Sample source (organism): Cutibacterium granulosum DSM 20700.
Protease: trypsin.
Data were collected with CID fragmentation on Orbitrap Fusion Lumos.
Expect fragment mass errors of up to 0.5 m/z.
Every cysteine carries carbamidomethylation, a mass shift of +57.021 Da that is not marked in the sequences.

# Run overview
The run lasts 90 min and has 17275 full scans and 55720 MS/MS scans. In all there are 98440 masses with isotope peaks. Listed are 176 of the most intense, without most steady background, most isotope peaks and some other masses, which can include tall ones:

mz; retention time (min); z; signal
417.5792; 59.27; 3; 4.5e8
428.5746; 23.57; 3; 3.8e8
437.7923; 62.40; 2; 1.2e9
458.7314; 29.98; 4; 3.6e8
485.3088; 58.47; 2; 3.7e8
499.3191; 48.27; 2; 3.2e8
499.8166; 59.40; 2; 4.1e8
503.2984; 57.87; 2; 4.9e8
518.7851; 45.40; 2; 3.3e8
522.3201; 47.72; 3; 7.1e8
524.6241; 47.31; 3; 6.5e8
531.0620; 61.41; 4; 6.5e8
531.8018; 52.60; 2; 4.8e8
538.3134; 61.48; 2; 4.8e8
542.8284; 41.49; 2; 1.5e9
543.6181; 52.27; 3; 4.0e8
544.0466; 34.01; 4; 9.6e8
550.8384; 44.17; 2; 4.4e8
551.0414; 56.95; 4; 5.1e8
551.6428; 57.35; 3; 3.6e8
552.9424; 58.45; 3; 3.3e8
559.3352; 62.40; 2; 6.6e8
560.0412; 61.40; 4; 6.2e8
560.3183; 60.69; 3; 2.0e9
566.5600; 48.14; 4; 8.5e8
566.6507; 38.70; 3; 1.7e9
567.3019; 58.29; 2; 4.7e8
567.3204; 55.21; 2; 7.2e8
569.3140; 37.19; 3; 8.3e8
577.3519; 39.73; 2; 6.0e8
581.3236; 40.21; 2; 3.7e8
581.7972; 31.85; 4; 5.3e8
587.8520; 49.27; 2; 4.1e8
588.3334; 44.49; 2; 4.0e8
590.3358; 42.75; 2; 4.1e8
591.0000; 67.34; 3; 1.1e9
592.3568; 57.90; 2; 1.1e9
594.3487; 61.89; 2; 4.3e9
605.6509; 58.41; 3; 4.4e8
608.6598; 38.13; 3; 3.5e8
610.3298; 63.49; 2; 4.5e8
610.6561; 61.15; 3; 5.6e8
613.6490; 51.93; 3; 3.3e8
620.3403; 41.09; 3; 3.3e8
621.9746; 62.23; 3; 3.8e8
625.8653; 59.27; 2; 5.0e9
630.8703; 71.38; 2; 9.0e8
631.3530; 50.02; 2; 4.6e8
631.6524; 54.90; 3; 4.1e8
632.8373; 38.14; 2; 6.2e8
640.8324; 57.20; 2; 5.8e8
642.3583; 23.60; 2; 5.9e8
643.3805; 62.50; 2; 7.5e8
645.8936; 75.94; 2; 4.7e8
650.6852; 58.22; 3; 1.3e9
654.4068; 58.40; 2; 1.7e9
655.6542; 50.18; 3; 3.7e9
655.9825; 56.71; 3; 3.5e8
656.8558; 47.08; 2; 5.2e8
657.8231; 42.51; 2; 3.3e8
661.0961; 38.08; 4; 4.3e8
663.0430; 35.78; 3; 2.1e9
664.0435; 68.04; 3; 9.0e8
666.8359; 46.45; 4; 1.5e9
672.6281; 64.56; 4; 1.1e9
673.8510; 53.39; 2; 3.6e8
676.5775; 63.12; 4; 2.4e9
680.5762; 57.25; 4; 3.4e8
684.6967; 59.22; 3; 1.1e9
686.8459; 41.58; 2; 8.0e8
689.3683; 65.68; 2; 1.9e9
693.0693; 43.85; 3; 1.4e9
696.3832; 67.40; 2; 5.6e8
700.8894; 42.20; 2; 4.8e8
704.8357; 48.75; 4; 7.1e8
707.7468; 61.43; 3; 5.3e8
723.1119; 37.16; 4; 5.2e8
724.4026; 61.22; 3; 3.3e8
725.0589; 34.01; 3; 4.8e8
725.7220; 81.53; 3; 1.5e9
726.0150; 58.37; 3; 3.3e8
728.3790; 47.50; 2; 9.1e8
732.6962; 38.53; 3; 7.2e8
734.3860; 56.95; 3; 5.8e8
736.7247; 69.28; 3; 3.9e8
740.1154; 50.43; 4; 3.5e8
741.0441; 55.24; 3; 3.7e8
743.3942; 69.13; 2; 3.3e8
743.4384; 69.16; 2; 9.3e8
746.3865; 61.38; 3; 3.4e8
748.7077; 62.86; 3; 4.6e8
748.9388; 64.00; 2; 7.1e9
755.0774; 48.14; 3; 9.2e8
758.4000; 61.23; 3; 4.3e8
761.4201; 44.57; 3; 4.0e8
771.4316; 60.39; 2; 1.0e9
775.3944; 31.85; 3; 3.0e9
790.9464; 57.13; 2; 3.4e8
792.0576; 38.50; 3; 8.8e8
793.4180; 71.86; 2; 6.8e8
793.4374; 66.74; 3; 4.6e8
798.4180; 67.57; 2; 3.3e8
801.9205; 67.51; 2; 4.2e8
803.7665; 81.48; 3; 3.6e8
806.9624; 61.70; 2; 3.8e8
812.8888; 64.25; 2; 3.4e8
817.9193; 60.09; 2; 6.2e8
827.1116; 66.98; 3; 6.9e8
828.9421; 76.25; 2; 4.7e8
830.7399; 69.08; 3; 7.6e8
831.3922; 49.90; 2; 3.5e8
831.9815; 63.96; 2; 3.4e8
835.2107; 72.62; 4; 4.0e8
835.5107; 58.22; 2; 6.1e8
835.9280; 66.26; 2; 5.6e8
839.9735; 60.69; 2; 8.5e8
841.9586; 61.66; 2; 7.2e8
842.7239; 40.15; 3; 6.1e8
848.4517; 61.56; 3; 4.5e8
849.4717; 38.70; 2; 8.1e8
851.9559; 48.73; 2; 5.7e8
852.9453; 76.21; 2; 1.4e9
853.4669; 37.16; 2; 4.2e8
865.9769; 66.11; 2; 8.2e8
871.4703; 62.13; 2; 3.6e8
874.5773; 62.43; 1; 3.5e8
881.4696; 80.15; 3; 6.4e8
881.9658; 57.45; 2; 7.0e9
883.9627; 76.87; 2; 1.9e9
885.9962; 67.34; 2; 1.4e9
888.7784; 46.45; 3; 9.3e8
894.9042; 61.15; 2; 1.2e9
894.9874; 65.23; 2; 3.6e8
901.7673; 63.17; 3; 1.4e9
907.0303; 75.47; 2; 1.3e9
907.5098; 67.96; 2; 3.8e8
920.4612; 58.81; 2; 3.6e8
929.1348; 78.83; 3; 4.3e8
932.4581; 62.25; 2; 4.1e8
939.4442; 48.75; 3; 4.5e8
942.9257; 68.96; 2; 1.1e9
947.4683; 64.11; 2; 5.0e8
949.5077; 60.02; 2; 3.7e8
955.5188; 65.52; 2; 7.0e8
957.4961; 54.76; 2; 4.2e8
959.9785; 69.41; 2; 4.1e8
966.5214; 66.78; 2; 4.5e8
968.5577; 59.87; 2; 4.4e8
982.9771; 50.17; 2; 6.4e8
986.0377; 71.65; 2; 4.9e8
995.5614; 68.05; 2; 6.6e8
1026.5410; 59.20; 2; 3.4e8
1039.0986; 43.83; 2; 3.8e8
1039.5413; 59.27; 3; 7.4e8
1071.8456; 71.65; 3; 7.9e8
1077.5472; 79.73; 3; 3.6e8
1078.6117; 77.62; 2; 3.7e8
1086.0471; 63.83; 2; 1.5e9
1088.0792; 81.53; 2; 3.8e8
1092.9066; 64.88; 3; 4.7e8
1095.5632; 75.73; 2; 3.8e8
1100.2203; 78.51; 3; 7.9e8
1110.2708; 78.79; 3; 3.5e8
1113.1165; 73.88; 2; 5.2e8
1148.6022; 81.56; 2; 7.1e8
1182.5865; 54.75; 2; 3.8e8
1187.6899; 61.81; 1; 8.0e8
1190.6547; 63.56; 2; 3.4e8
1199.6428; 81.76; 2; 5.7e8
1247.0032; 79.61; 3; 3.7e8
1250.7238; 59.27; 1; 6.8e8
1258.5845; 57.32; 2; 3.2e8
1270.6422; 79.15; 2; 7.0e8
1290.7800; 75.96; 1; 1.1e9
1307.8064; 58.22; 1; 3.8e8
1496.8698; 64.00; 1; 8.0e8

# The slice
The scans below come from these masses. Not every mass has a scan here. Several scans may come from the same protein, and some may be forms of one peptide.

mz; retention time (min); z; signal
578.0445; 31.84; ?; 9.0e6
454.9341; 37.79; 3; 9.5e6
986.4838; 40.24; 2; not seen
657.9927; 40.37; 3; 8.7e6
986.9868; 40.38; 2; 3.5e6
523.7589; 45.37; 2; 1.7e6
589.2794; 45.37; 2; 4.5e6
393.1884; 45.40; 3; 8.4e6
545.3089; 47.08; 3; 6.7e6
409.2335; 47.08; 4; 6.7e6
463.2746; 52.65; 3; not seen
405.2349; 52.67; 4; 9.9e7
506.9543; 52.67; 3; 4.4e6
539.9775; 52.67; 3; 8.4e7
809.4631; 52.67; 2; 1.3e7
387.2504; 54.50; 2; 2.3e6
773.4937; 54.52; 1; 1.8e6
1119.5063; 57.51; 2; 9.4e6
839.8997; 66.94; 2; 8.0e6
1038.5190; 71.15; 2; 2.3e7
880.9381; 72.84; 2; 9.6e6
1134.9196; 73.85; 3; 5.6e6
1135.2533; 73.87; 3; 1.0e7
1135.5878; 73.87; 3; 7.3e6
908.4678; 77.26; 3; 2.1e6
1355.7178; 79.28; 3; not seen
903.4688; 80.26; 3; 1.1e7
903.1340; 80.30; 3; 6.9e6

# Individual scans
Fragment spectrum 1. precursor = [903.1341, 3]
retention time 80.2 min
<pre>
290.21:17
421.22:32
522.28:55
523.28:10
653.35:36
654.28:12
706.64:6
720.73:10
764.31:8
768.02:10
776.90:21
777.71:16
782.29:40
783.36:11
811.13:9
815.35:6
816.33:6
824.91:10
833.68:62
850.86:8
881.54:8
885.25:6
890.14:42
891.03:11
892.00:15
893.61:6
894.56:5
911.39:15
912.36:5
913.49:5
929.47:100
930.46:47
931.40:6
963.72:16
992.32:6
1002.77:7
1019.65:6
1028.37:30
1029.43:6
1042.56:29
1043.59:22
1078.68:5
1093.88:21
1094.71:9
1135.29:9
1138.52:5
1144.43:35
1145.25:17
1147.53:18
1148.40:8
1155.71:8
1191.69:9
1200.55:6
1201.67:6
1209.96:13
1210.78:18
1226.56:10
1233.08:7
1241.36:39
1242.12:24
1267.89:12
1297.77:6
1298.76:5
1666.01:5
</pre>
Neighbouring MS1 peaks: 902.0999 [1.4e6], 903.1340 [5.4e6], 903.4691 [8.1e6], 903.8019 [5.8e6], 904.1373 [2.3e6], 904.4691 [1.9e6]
Explained peaks: y7 929.47; b16^2+ 833.68; y4 522.28; y7 iso1 930.46; b17^2+ 890.14; y6 782.29; y22^2+ 1241.36; y5 653.35; b21^2+ 1144.43; y3 421.22; b19^2+ 1028.37; y8 1042.56; y8 iso1 1043.59; b15^2+ 776.90; b20^2+ 1093.88; y20^2+ 1147.53; y2 290.21; b18^2+ 963.72; y7-18 911.39; b22^2+ 1209.96; y5 iso1 654.28; y6 iso1 783.36; b15-18^2+ 768.02; y10 1226.56; y4 iso1 523.28; b21-18^2+ 1135.29; y6-18 764.31; y9 1155.71; b16 1666.01
Ranked matches:
#1 IITSPAFTSEHILAAILFEMTMDR (99%)
Source protein: fructose-bisphosphate aldolase (L860_06250, A0A9X5LTG0)

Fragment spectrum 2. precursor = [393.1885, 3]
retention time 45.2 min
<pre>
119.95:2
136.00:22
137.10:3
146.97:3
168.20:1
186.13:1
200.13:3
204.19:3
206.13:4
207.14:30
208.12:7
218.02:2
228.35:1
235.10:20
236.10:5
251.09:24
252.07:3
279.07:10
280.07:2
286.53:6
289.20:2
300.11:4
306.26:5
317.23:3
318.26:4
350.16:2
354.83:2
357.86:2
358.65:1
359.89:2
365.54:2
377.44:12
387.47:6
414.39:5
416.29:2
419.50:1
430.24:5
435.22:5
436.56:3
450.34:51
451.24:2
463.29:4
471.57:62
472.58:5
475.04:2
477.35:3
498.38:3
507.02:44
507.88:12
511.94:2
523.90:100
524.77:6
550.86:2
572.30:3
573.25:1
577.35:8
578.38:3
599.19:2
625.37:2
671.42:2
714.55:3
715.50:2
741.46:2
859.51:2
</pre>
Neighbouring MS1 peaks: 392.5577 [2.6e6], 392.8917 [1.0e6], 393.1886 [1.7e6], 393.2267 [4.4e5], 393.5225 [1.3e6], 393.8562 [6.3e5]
Explained peaks: y8^2+ 523.90; y7^2+ 450.34; b4 507.02; a2 251.09; b4 iso1 507.88; b2 279.07; y4^2+ 286.53; y3 435.22; y2 306.26; y4 572.30; y5 671.42; y4 iso1 573.25
Ranked matches:
#1 MFDLVHEMR (99%)
Source protein: fructose-bisphosphate aldolase (L860_06250, A0A9X5LTG0)

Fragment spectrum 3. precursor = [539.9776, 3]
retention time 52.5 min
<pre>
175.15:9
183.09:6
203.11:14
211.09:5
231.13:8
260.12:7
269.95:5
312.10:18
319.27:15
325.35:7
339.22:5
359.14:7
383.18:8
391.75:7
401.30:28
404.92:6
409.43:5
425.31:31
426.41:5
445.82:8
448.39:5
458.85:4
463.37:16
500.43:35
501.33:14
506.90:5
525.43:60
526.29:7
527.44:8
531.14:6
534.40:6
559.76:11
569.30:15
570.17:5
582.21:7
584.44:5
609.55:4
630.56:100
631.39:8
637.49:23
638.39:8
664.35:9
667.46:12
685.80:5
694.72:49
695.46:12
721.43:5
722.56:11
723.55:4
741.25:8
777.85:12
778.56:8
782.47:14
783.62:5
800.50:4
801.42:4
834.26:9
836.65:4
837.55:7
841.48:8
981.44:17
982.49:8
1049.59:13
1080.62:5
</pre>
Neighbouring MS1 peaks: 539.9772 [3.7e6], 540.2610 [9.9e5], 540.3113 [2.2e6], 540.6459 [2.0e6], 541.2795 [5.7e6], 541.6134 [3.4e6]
Explained peaks: y11^2+ 630.56; y9^2+ 525.43; y12^2+ 694.72; y3 425.31; y2 312.10; y12^3+ 463.37; b5 569.30; a2 203.11; y6 782.47; y9 1049.59; y5 667.46; b13^2+ 722.56; y1 175.15; b2 231.13; b3 359.14; y6^2+ 391.75; y3 iso1 426.41; b5 iso1 570.17; y7^2+ 448.39; y6 iso1 783.62; b10 1080.62; b8 836.65
Ranked matches:
#1 VMKPIPGLDELLHR (99%)
Source protein: fructose-bisphosphate aldolase (L860_06250, A0A9X5LTG0)

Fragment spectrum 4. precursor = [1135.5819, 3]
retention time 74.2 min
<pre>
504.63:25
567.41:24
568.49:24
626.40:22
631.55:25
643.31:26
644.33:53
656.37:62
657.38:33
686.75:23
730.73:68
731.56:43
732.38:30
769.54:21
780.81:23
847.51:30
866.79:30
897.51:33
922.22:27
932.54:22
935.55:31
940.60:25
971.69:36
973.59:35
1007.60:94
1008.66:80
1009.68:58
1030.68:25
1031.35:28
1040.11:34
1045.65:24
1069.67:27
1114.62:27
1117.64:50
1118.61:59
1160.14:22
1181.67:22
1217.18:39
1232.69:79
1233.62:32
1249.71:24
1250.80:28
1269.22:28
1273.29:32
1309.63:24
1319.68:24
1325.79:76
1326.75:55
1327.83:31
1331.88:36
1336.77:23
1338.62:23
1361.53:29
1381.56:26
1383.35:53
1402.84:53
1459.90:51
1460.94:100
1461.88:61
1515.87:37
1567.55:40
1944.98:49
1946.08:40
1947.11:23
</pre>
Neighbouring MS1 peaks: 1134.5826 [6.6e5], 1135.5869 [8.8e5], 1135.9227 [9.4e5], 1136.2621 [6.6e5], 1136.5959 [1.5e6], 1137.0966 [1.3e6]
Explained peaks: y9 1007.60; y13^2+ 730.73; y13 1459.90; b18 1944.98; b18 iso1 1946.08; b16^2+ 866.79; b25^2+ 1361.53; b9 1031.35; y26^3+ 940.60; y9^2+ 504.63; y11 1249.71; y5 567.41; y25^2+ 1336.77
Ranked matches:
#1 IVDQ[Deamidated]QFELGDQVCAAGLVPILEPEVDIHAAR with an M+1 precursor (30%)
#2 IVDQQ[Deamidated]FELGDQVCAAGLVPILEPEVDIHAAR with an M+1 precursor (25%)
#3 IVDQQFELGDQVCAAGLVPILEPEVDIHAAR with an M+2 precursor (15%)
#4 IVDQQFELGDQ[Deamidated]VCAAGLVPILEPEVDIHAAR with an M+1 precursor (15%)
Either deamidation, or the instrument picked a heavier isotope.
Source protein: fructose-bisphosphate aldolase (L860_06250, A0A9X5LTG0)

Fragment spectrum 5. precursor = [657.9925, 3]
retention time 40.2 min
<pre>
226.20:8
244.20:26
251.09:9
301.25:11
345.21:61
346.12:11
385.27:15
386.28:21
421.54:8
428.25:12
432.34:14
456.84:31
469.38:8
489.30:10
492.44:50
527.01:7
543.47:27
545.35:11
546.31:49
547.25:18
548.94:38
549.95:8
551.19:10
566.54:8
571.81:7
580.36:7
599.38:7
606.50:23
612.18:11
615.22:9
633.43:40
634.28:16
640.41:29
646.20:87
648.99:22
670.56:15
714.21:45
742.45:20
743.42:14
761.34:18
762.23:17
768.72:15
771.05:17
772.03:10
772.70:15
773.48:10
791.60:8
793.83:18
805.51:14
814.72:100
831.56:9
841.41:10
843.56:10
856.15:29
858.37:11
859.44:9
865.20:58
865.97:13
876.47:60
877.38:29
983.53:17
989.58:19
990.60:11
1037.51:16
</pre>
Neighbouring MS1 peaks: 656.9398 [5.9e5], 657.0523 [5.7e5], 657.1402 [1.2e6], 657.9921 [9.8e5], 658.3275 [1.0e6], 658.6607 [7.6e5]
Explained peaks: b17^2+ 814.72; y3 345.21; y9 876.47; b18^2+ 865.20; b10^2+ 492.44; y6 546.31; b14^2+ 714.21; y7 633.43; b11^2+ 548.94; b9^2+ 456.84; y9 iso1 877.38; y2 244.20; b12^2+ 606.50; b7 or b15^2+ 742.45; y10 989.58; y8 761.34; y6 iso1 547.25; b16^2+ 771.05; b10 983.53; y7 iso1 634.28; b13^2+ 670.56; y4 432.34; b17-18^2+ 805.51; y10 iso1 990.60; y5 489.30; b8 841.41; y12^2+ 566.54; b8^2+ 421.54; y2-18 226.20
Ranked matches:
#1 MHTAPGFVAALDQSGGSTPK (99%)
Source protein: fructose-bisphosphate aldolase (L860_06250, A0A9X5LTG0)

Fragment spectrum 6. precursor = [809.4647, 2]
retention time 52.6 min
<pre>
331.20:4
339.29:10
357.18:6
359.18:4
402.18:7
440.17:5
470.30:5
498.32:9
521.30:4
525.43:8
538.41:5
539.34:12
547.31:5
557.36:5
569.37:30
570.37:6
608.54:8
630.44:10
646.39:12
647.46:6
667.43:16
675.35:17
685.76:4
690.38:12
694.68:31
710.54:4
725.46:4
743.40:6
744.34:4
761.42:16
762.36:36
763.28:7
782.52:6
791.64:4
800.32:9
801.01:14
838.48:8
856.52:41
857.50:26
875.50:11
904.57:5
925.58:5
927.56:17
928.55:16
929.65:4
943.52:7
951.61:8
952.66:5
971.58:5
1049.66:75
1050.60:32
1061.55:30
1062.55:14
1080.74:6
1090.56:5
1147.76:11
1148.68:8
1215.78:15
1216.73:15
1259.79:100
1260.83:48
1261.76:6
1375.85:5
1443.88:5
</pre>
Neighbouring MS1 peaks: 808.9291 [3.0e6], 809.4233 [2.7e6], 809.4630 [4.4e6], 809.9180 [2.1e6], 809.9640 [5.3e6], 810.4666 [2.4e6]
The same neutral mass as scan 3, at another charge and at about the same time. Recurring here: that scan's b5, b10, y5, y6, y9, y9^2+, y11^2+ and y12^2+.
Explained peaks: y11 1259.79; y9 1049.66; y11 iso1 1260.83; y9 iso1 1050.60; y12^2+ 694.68; b5 569.37; y5 667.43; y11^2+ 630.44; parent-18^2+ 800.32; y9^2+ 525.43; b9 951.61; b5 iso1 570.37; b10 1080.74; y6 782.52; b13 1443.88; y4 538.41; y4-17 521.30; a3 331.20; b3 359.18
Ranked matches:
#1 VMKPIPGLDELLHR (99%)
Source protein: fructose-bisphosphate aldolase (L860_06250, A0A9X5LTG0)

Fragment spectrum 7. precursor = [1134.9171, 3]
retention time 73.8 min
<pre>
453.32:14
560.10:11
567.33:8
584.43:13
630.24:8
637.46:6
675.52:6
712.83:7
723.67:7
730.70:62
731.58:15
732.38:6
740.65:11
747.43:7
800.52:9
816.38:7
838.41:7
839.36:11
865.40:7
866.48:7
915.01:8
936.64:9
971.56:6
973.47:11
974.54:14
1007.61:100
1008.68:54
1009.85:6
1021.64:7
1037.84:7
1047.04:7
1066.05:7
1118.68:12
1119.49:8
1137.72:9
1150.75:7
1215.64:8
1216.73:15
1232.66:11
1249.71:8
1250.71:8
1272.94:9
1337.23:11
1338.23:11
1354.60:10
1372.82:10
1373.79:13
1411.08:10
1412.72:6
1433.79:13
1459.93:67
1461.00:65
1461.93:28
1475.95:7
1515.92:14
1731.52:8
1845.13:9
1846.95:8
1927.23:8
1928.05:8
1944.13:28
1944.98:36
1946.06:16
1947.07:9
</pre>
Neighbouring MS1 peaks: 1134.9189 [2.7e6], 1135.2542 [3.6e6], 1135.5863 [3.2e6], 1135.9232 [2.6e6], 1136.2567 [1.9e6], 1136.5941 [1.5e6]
Explained peaks: y9 1007.61; y13 1459.93; y13 iso1 1461.00; y13^2+ 730.70; y9 iso1 1008.68; b18 iso1 1944.98; b18 1944.13; b5 584.43; y10-18 1118.68; y11-17 1232.66; b8 973.47; b12 1372.82; b17 1845.13; y10-18 iso1 1119.49; y23^2+ 1215.64; y11 1249.71; y16^2+ 865.40; b11^2+ 637.46
Ranked matches:
#1 IVDQQFELGDQVCAAGLVPILEPEVDIHAAR (90%)
Source protein: fructose-bisphosphate aldolase (L860_06250, A0A9X5LTG0)

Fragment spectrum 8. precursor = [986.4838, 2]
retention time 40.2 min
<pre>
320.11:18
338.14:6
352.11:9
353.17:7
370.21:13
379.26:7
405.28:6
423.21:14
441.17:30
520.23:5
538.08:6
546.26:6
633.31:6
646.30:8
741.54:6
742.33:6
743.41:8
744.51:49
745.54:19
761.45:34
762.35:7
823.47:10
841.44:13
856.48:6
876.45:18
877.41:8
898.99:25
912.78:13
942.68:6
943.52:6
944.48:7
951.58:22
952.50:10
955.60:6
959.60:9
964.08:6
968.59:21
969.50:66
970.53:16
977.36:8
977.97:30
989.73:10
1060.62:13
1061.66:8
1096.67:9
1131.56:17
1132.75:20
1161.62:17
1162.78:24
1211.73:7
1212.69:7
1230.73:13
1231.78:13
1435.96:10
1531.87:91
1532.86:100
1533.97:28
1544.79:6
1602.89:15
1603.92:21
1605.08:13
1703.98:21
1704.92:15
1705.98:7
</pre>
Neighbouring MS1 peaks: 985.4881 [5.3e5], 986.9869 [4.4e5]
Same neutral mass as scan 5, in a different charge state and at about the same time. The peaks in common include scan 5's b8, y6, y7, y8, y9 and y10.
Explained peaks: y16 iso1 1532.86; y16 1531.87; y8-17 744.51; y8 761.45; b4 441.17; y18 1703.98; y8-17 iso1 745.54; y9 876.45; y12 1131.56; y17 1602.89; y18 iso1 1704.92; b4-18 423.21; y13 1230.73; b8 841.44; y11 1060.62; b3 370.21; y13 iso1 1231.78; b8-18 823.47; y10 989.73; b3-18 352.11; b11 1096.67; parent-18^2+ 977.36; y11 iso1 1061.66; y8-18 743.41; y9 iso1 877.41; y8 iso1 762.35; b12 1211.73; y7 633.31; y6 546.26; a10 955.60; b5-18 520.23
Ranked matches:
#1 MHTAPGFVAALDQSGGSTPK (99%)
Source protein: fructose-bisphosphate aldolase (L860_06250, A0A9X5LTG0)

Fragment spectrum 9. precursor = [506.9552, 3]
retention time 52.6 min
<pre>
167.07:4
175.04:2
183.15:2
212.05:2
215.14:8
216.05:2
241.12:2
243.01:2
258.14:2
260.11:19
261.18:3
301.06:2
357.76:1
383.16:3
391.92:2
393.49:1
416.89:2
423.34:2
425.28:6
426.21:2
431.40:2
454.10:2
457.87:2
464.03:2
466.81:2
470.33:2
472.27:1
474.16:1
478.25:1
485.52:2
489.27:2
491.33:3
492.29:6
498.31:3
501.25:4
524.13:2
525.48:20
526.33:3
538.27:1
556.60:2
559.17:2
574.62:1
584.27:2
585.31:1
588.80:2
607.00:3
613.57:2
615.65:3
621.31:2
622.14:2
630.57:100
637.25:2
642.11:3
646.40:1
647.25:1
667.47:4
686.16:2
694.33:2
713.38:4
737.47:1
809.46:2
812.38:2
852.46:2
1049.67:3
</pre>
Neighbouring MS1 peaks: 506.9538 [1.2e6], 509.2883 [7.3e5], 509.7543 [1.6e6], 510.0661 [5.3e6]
Compared with scan 3, the neutral mass is about 99.07 Da lighter. The two peak together, so the shorter may have broken off the longer in the ion source. The peaks in common include scan 3's y3, y5, y9, y9^2+ and y11^2+. Shifted by that mass: scan 3's b3 to 260.11 (b2 here).
Explained peaks: y11^2+ 630.57; y9^2+ 525.48; b2 260.11; y3 425.28; parent-18^3+ 501.25; y5 667.47; y9 1049.67; b9^2+ 491.33; y3 iso1 426.21
Ranked matches:
#1 MKPIPGLDELLHR (99%)
Source protein: fructose-bisphosphate aldolase (L860_06250, A0A9X5LTG0)

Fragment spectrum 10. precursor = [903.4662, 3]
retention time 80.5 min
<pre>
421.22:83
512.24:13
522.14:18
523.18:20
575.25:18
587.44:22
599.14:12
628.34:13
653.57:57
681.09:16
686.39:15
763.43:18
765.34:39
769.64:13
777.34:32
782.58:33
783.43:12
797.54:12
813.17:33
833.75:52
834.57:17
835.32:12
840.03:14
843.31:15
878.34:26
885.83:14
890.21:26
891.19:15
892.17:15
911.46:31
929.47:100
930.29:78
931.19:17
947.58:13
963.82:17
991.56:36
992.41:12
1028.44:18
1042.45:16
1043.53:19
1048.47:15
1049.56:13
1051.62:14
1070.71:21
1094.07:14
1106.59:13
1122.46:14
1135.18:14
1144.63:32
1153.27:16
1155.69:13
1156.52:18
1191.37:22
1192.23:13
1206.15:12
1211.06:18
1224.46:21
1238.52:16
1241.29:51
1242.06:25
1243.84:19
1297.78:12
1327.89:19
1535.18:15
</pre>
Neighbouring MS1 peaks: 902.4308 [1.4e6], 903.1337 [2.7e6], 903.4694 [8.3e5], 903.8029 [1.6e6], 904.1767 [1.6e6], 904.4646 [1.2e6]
Explained peaks: y7 929.47; y3 421.22; y5 653.57; b16^2+ 833.75; y22^2+ 1241.29; y20^3+ 765.34; y6 782.58; b15^2+ 777.34; b17^2+ 890.21; y8^2+ or y4 522.14; b19^2+ 1028.44; b18^2+ 963.82; y8 1042.45; b20^2+ 1094.07; y9 1155.69; y11 or b12 1297.78; y6 iso1 783.43
Ranked matches:
#1 IITSPAFTSEHILAAILFEMTMDR with an M+1 precursor (90%)
Source protein: fructose-bisphosphate aldolase (L860_06250, A0A9X5LTG0)

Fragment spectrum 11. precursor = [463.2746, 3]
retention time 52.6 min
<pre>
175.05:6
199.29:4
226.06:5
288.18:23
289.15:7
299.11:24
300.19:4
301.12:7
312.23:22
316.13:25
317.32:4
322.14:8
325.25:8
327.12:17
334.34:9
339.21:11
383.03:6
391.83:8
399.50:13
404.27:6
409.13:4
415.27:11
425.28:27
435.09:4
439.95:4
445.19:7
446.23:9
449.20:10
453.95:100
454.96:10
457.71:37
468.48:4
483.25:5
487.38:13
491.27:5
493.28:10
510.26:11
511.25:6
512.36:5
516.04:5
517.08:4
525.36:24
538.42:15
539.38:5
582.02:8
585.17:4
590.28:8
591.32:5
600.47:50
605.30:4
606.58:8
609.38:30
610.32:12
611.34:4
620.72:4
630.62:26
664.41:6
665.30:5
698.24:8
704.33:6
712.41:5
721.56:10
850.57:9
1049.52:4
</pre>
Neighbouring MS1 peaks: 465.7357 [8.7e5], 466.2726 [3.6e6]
Against scan 9, the neutral mass is about 131.04 Da lighter. Shared peaks include scan 9's y3, y9, y9^2+ and y11^2+.
Explained peaks: parent-18^3+ 457.71; y3 425.28; y11^2+ 630.62; y9^2+ 525.36; y2 312.23; y4 538.42; b3 339.21; b7 721.56; b5 493.28; y5^2+ 334.34; b8 850.57; y10^2+ 582.02; y6^2+ 391.83; y1 175.05; y4 iso1 539.38; b2 226.06; y9 1049.52
Ranked matches:
#1 KPIPGLDELLHR (99%)
Source protein: fructose-bisphosphate aldolase (L860_06250, A0A9X5LTG0)

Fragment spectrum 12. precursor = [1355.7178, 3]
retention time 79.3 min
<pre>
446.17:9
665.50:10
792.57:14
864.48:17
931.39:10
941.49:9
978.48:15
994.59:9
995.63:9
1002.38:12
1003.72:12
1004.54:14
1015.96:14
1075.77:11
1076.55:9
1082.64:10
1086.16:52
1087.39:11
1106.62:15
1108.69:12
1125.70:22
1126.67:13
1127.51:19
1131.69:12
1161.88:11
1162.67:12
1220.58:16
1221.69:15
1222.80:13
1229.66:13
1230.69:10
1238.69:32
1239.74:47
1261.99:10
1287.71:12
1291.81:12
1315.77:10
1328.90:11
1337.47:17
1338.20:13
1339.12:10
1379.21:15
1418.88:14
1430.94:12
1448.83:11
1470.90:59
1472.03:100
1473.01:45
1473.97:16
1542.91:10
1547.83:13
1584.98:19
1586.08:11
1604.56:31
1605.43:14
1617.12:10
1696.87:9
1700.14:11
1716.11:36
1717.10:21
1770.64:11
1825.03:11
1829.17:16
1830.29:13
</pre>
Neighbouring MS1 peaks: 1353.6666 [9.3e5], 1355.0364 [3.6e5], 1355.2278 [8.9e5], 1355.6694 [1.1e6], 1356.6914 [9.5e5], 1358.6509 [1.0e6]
Explained peaks: nothing assigned
Ranked matches: unknown

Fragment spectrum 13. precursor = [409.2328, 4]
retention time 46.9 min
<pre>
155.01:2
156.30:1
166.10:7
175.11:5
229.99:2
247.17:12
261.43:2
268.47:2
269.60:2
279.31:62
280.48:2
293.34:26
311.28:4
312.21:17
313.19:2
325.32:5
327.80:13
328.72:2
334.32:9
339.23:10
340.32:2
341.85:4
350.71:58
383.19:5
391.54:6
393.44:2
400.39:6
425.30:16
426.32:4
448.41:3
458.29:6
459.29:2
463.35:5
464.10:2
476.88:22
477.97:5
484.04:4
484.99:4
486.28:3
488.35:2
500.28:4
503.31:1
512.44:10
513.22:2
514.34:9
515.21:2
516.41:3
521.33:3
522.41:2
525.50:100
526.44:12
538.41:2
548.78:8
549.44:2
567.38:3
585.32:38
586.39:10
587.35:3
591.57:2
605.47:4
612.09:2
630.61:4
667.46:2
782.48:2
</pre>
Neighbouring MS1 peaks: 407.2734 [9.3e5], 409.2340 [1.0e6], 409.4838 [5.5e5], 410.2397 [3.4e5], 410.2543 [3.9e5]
Against scan 6, the neutral mass is about 15.99 Da heavier. Recurring here: scan 6's y4, y6, y9^2+ and y11^2+. Shifted by that mass: that scan's b5 to 585.32.
Explained peaks: y9^2+ 525.50; y9^3+ 350.71; b5 585.32; b5^2+ 293.34; y8^2+ 476.88; y2 312.21; y3 425.30; b2 247.17; y13^3+ 512.44; b5 iso1 586.39; y5^2+ 334.32; b10^2+ 548.78; y1 175.11; y11^2+ 630.61; b11^2+ 605.47; y3 iso1 426.32; b5-18 567.38; y7^2+ 448.41; y4-17 521.33; y4 538.41; y6 782.48
Ranked matches:
#1 VM[Oxidation]KPIPGLDELLHR (99%)
Source protein: fructose-bisphosphate aldolase (L860_06250, A0A9X5LTG0)

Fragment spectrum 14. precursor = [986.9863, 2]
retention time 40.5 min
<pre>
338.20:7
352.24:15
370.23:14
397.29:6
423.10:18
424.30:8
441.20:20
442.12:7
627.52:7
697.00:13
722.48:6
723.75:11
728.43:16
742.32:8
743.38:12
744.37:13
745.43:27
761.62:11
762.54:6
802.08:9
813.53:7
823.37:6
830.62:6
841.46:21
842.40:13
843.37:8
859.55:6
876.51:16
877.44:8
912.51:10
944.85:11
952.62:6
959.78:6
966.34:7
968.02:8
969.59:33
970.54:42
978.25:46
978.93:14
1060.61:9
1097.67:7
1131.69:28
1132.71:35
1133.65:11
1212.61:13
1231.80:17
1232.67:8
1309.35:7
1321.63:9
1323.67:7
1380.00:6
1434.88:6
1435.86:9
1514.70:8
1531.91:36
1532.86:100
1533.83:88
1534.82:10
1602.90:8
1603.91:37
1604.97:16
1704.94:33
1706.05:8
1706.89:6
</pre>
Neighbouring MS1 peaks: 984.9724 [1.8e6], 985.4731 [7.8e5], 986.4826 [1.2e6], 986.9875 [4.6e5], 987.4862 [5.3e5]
Explained peaks: y16 1531.91; y12 1131.69; b8 841.46; b4 441.20; y9 876.51; b3-18 352.24; b3 370.23; y13-18 1212.61; y8-17 744.37; b8 iso1 842.40; y8-18 743.38; y8 761.62; b9 912.51; b13-18 1321.63; y11 1060.61; y17^2+ 802.08; y9 iso1 877.44; b7 742.32; y17 1602.90; b4 iso1 442.12; a8 813.53; y8 iso1 762.54; y9-17 859.55; b8-18 823.37; y15 1434.88
Ranked matches:
#1 MHTAPGFVAALDQSGGSTPK with an M+1 precursor (90%)
Source protein: fructose-bisphosphate aldolase (L860_06250, A0A9X5LTG0)

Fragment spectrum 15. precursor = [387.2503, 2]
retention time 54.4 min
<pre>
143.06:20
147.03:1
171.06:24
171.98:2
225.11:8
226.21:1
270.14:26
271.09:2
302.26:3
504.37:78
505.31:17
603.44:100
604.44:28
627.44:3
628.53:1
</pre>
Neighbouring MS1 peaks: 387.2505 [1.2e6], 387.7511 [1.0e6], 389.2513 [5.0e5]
Explained peaks: y5 603.44; y4 504.37; y5 iso1 604.44; b3 270.14; b2 171.06; a2 143.06; y4 iso1 505.31; y5^2+ 302.26; b6 627.44; y1 147.03; b6 iso1 628.53
Ranked matches:
#1 GIVPFLK (98%)
Source protein: fructose-bisphosphate aldolase (L860_06250, A0A9X5LTG0)

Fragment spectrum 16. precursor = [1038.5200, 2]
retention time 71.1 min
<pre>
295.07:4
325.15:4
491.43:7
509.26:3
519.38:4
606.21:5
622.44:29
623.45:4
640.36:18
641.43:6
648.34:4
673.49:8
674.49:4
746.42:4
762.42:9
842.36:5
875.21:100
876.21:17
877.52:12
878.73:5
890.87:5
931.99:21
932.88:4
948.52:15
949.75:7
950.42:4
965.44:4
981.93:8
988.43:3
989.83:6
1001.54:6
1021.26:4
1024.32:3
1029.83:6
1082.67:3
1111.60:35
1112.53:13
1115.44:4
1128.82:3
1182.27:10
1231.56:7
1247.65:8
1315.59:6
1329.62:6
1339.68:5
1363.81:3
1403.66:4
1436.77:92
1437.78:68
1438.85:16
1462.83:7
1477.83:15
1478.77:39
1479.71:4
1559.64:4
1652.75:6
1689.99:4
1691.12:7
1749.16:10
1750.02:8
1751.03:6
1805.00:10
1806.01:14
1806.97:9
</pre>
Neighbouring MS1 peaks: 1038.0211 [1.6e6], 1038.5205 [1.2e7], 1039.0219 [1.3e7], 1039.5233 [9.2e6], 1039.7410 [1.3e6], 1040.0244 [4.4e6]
Explained peaks: y15^2+ 875.21; y12 1436.77; y12 iso1 1437.78; y9 1111.60; b6-18 622.44; b6 640.36; y8 948.52; b16 iso1 1806.01; y9 iso1 1112.53; y7 877.52; b16 1805.00; y6 762.42; y17^2+ 981.93; b6 iso1 641.43; parent-18^2+ 1029.83; y11 1339.68; b15 1689.99; b10 1128.82
Ranked matches:
#1 LTIPSQPDLYADFIDDPR (99%)
Source protein: fructose-bisphosphate aldolase (L860_06250, A0A9X5LTG0)

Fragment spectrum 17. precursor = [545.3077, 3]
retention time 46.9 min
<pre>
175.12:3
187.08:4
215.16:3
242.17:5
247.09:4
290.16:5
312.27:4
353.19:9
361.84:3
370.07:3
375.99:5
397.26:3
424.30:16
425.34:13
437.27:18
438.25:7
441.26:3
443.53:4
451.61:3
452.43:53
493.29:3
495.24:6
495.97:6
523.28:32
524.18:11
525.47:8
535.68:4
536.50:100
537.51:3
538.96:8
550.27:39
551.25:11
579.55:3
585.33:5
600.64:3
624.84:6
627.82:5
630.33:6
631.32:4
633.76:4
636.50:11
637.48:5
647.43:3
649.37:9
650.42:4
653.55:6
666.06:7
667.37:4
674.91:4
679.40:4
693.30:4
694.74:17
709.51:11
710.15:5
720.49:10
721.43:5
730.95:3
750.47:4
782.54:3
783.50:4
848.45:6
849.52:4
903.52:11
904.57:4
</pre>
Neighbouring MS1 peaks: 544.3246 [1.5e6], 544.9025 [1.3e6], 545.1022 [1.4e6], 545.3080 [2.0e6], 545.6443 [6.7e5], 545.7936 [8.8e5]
Same neutral mass as scan 13, at another charge and at about the same time. Recurring here: scan 13's b2, b5, y1, y2, y6, y9^2+ and y11^2+.
Explained peaks: y12^2+ 694.74; y5-18 649.37; y9^2+ 525.47; y11^2+ 630.33; b5 585.33; y2 312.27; y5 667.37; b2 247.09; y1 175.12; y6 782.54
Ranked matches:
#1 VM[Oxidation]KPIPGLDELLHR (90%)
Source protein: fructose-bisphosphate aldolase (L860_06250, A0A9X5LTG0)

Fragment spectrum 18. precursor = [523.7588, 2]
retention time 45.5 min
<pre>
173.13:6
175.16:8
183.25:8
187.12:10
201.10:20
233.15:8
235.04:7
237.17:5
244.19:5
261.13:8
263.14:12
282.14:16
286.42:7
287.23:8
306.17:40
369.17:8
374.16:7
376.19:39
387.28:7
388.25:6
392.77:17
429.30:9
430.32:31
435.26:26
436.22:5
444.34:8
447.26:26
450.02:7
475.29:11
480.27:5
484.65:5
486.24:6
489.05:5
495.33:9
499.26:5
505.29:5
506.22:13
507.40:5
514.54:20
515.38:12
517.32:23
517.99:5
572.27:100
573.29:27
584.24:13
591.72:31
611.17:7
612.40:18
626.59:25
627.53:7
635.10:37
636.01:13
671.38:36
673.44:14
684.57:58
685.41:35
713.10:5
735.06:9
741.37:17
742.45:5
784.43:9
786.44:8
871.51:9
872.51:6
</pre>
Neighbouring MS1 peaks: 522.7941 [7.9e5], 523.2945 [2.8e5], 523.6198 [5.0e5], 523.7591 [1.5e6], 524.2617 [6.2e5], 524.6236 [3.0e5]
Against scan 2, this peptide measures about 131.04 Da lighter. The two peak together, so the shorter may have broken off the longer in the ion source. The peaks in common include scan 2's y2, y3, y4 and y5. Shifted by that mass: scan 2's b4 to 376.19 (b3 here).
Explained peaks: y4 572.27; y2 306.17; b3 376.19; y5 671.38; y4 iso1 573.29; y3 435.26; a4 447.26; b5 612.40; b6 741.37; y6^2+ 392.77; b2 263.14; b4 475.29; y6 784.43; y1 175.16; a2 235.04; b6 iso1 742.45; y3 iso1 436.22
Ranked matches:
#1 FDLVHEMR (99%)
Source protein: fructose-bisphosphate aldolase (L860_06250, A0A9X5LTG0)

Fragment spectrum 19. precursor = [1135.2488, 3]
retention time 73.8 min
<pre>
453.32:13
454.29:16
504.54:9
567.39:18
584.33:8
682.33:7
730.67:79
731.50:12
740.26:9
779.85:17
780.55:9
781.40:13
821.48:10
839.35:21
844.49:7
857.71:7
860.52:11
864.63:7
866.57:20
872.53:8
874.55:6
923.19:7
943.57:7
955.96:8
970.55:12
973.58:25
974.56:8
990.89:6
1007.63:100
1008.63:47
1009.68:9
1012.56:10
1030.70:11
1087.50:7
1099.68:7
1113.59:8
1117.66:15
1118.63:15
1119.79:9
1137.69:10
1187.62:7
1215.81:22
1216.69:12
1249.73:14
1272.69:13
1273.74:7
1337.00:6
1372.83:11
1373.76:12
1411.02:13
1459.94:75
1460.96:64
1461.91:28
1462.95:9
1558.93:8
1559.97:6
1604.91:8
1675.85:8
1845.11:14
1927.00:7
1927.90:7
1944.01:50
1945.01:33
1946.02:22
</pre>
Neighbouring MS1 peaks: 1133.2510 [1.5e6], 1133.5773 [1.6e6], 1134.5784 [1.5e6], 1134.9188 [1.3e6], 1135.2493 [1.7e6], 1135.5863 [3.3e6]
Against scan 7, this peptide measures about 1.00 Da heavier. Recurring here: that scan's b5, b8, y9, y11, y13 and y13^2+.
Explained peaks: y9 1007.63; y13^2+ 730.67; y13 1459.94; y13 iso1 1460.96; y9 iso1 1008.63; b8 973.58; y5 567.39; y4 454.29; a10 1117.66; y11 1249.73; y26^2+ 1411.02; y7 781.40; y24^2+ 1272.69; b12 1373.76; b9 1030.70; b7 860.52; b9-18 or b19-18^2+ 1012.56; y9^2+ 504.54; b14 1604.91; b5 584.33; b8 iso1 974.56; y14 1558.93; b15 1675.85; y22^2+ 1187.62; b18-18 1927.00; b18-18 iso1 1927.90; y14 iso1 1559.97
Ranked matches:
#1 IVDQQFELGDQ[Deamidated]VCAAGLVPILEPEVDIHAAR (80%)
#2 none of these (20%)
Source protein: fructose-bisphosphate aldolase (L860_06250, A0A9X5LTG0), if the peptide is right

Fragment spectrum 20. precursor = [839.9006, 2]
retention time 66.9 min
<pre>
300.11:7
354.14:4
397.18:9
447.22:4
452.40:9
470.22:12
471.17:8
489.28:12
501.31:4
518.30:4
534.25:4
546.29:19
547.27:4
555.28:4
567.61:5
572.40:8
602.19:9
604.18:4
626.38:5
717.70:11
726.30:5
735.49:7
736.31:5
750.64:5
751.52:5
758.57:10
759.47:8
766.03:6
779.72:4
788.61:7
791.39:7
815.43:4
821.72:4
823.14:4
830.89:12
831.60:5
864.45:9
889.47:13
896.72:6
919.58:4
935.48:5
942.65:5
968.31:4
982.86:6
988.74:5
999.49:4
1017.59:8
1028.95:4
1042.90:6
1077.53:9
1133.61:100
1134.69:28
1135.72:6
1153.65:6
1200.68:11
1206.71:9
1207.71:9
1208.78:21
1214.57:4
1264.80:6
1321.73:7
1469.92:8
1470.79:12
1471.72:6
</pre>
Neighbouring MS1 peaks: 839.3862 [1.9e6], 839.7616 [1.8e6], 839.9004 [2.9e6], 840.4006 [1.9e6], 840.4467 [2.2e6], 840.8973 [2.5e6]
Explained peaks: y9 1133.61; y9 iso1 1134.69; b5 546.29; y3 489.28; parent-18^2+ 830.89; b10 1077.53; b4-18 397.18; y4 602.19; y6 864.45; y11 1321.73; y10 1264.80; b7-18 726.30; y7 935.48; b5 iso1 547.27; b8 815.43; a5 518.30
Ranked matches:
#1 EVEGMPTADFLWQR (99%)
Source protein: fructose-bisphosphate aldolase (L860_06250, A0A9X5LTG0)

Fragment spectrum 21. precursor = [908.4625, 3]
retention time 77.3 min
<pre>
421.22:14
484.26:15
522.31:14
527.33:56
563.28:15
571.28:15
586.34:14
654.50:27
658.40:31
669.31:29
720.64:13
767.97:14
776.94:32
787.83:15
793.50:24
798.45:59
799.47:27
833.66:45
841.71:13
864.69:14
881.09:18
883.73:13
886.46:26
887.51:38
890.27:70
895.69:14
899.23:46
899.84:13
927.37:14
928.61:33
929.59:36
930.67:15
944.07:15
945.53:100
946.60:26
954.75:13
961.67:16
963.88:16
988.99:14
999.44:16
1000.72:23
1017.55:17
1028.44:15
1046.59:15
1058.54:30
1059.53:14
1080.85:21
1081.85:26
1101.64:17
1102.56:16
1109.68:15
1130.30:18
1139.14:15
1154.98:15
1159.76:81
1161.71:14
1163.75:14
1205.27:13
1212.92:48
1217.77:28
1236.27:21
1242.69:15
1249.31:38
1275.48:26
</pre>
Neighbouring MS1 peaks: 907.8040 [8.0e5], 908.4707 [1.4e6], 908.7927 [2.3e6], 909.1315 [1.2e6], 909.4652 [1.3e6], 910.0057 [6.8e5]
Compared with scan 1, this peptide measures about 15.99 Da heavier. Shared peaks include that scan's b15^2+, b16^2+, b17^2+, b18^2+, b19^2+, y3 and y4. Shifted by that mass, divided by the ion's charge: scan 1's b20^2+ to 1101.64, b22^2+ to 1217.77, y5 to 669.31, y6 to 798.45, y7 to 945.53.
Explained peaks: y7 945.53; b17^2+ 890.27; y6 798.45; b16^2+ 833.66; y22^2+ 1249.31; b15^2+ 776.94; y8 1058.54; y5 669.31; b22^2+ 1217.77; y6 iso1 799.47; b23^2+ 1275.48; y7 iso1 946.60; b20^2+ 1101.64; b18^2+ 963.88; b19^2+ 1028.44; y10 1242.69; y4 522.31; y8 iso1 1059.53; y7-18 927.37; y3 421.22; b18-18^2+ 954.75
Ranked matches:
#1 IITSPAFTSEHILAAILFEM[Oxidation]TMDR (95%)
Source protein: fructose-bisphosphate aldolase (L860_06250, A0A9X5LTG0)

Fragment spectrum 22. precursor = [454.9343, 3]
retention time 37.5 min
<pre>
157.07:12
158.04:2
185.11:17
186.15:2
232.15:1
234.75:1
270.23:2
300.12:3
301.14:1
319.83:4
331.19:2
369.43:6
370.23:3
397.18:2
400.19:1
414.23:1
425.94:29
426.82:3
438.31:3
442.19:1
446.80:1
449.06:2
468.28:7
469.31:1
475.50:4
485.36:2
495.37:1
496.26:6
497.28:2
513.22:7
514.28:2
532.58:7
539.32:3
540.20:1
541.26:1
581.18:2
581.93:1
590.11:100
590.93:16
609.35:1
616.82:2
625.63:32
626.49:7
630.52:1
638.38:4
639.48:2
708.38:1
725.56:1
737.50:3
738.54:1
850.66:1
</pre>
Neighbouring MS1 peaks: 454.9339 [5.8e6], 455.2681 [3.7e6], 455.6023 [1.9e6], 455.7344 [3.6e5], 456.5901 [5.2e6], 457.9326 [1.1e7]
Explained peaks: y1-18 157.07; b7^2+ 369.43; y5 539.32; b7 737.50; parent-18^3+ 449.06; y5 iso1 540.20; b7 iso1 738.54
Ranked matches:
#1 VVRVVALSGGYSR (90%)
Source protein: fructose-bisphosphate aldolase (L860_06250, A0A9X5LTG0)

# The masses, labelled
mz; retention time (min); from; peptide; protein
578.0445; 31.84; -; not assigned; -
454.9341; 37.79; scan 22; VVRVVALSGGYSR; fructose-bisphosphate aldolase (A0A9X5LTG0)
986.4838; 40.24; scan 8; MHTAPGFVAALDQSGGSTPK; fructose-bisphosphate aldolase (A0A9X5LTG0)
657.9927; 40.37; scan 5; MHTAPGFVAALDQSGGSTPK; fructose-bisphosphate aldolase (A0A9X5LTG0)
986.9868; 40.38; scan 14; MHTAPGFVAALDQSGGSTPK with an M+1 precursor; fructose-bisphosphate aldolase (A0A9X5LTG0)
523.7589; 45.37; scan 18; FDLVHEMR; fructose-bisphosphate aldolase (A0A9X5LTG0)
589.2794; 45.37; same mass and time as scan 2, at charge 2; MFDLVHEMR; fructose-bisphosphate aldolase (A0A9X5LTG0)
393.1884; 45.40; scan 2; MFDLVHEMR; fructose-bisphosphate aldolase (A0A9X5LTG0)
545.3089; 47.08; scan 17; VM[Oxidation]KPIPGLDELLHR; fructose-bisphosphate aldolase (A0A9X5LTG0)
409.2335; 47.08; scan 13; VM[Oxidation]KPIPGLDELLHR; fructose-bisphosphate aldolase (A0A9X5LTG0)
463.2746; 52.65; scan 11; KPIPGLDELLHR; fructose-bisphosphate aldolase (A0A9X5LTG0)
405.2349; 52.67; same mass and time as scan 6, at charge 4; VMKPIPGLDELLHR; fructose-bisphosphate aldolase (A0A9X5LTG0)
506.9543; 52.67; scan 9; MKPIPGLDELLHR; fructose-bisphosphate aldolase (A0A9X5LTG0)
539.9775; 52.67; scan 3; VMKPIPGLDELLHR; fructose-bisphosphate aldolase (A0A9X5LTG0)
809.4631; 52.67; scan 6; VMKPIPGLDELLHR; fructose-bisphosphate aldolase (A0A9X5LTG0)
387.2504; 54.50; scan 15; GIVPFLK; fructose-bisphosphate aldolase (A0A9X5LTG0)
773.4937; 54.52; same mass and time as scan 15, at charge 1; GIVPFLK; fructose-bisphosphate aldolase (A0A9X5LTG0)
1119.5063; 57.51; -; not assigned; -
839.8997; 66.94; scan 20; EVEGMPTADFLWQR; fructose-bisphosphate aldolase (A0A9X5LTG0)
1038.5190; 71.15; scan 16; LTIPSQPDLYADFIDDPR; fructose-bisphosphate aldolase (A0A9X5LTG0)
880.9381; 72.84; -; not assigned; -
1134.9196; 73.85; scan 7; IVDQQFELGDQVCAAGLVPILEPEVDIHAAR; fructose-bisphosphate aldolase (A0A9X5LTG0)
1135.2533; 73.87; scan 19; IVDQQFELGDQ[Deamidated]VCAAGLVPILEPEVDIHAAR (uncertain); fructose-bisphosphate aldolase (A0A9X5LTG0), if the peptide is right
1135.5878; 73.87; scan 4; IVDQ[Deamidated]QFELGDQVCAAGLVPILEPEVDIHAAR with an M+1 precursor (uncertain); fructose-bisphosphate aldolase (A0A9X5LTG0)
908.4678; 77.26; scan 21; IITSPAFTSEHILAAILFEM[Oxidation]TMDR; fructose-bisphosphate aldolase (A0A9X5LTG0)
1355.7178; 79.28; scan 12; not assigned; -
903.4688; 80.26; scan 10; IITSPAFTSEHILAAILFEMTMDR with an M+1 precursor; fructose-bisphosphate aldolase (A0A9X5LTG0)
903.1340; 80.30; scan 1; IITSPAFTSEHILAAILFEMTMDR; fructose-bisphosphate aldolase (A0A9X5LTG0)

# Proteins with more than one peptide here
- Scans 1, 2, 3, 4, 5, 6, 7, 8, 9, 10, 11, 13, 14, 15, 16, 17, 18, 20, 21 and 22: 12 peptides of fructose-bisphosphate aldolase (L860_06250, A0A9X5LTG0). These scans cover residues 9-28, 47-55, 58-95, 97-103, 117-130, 157-187 and 216-246 of its 297 residues. Scan 19 may belong here too.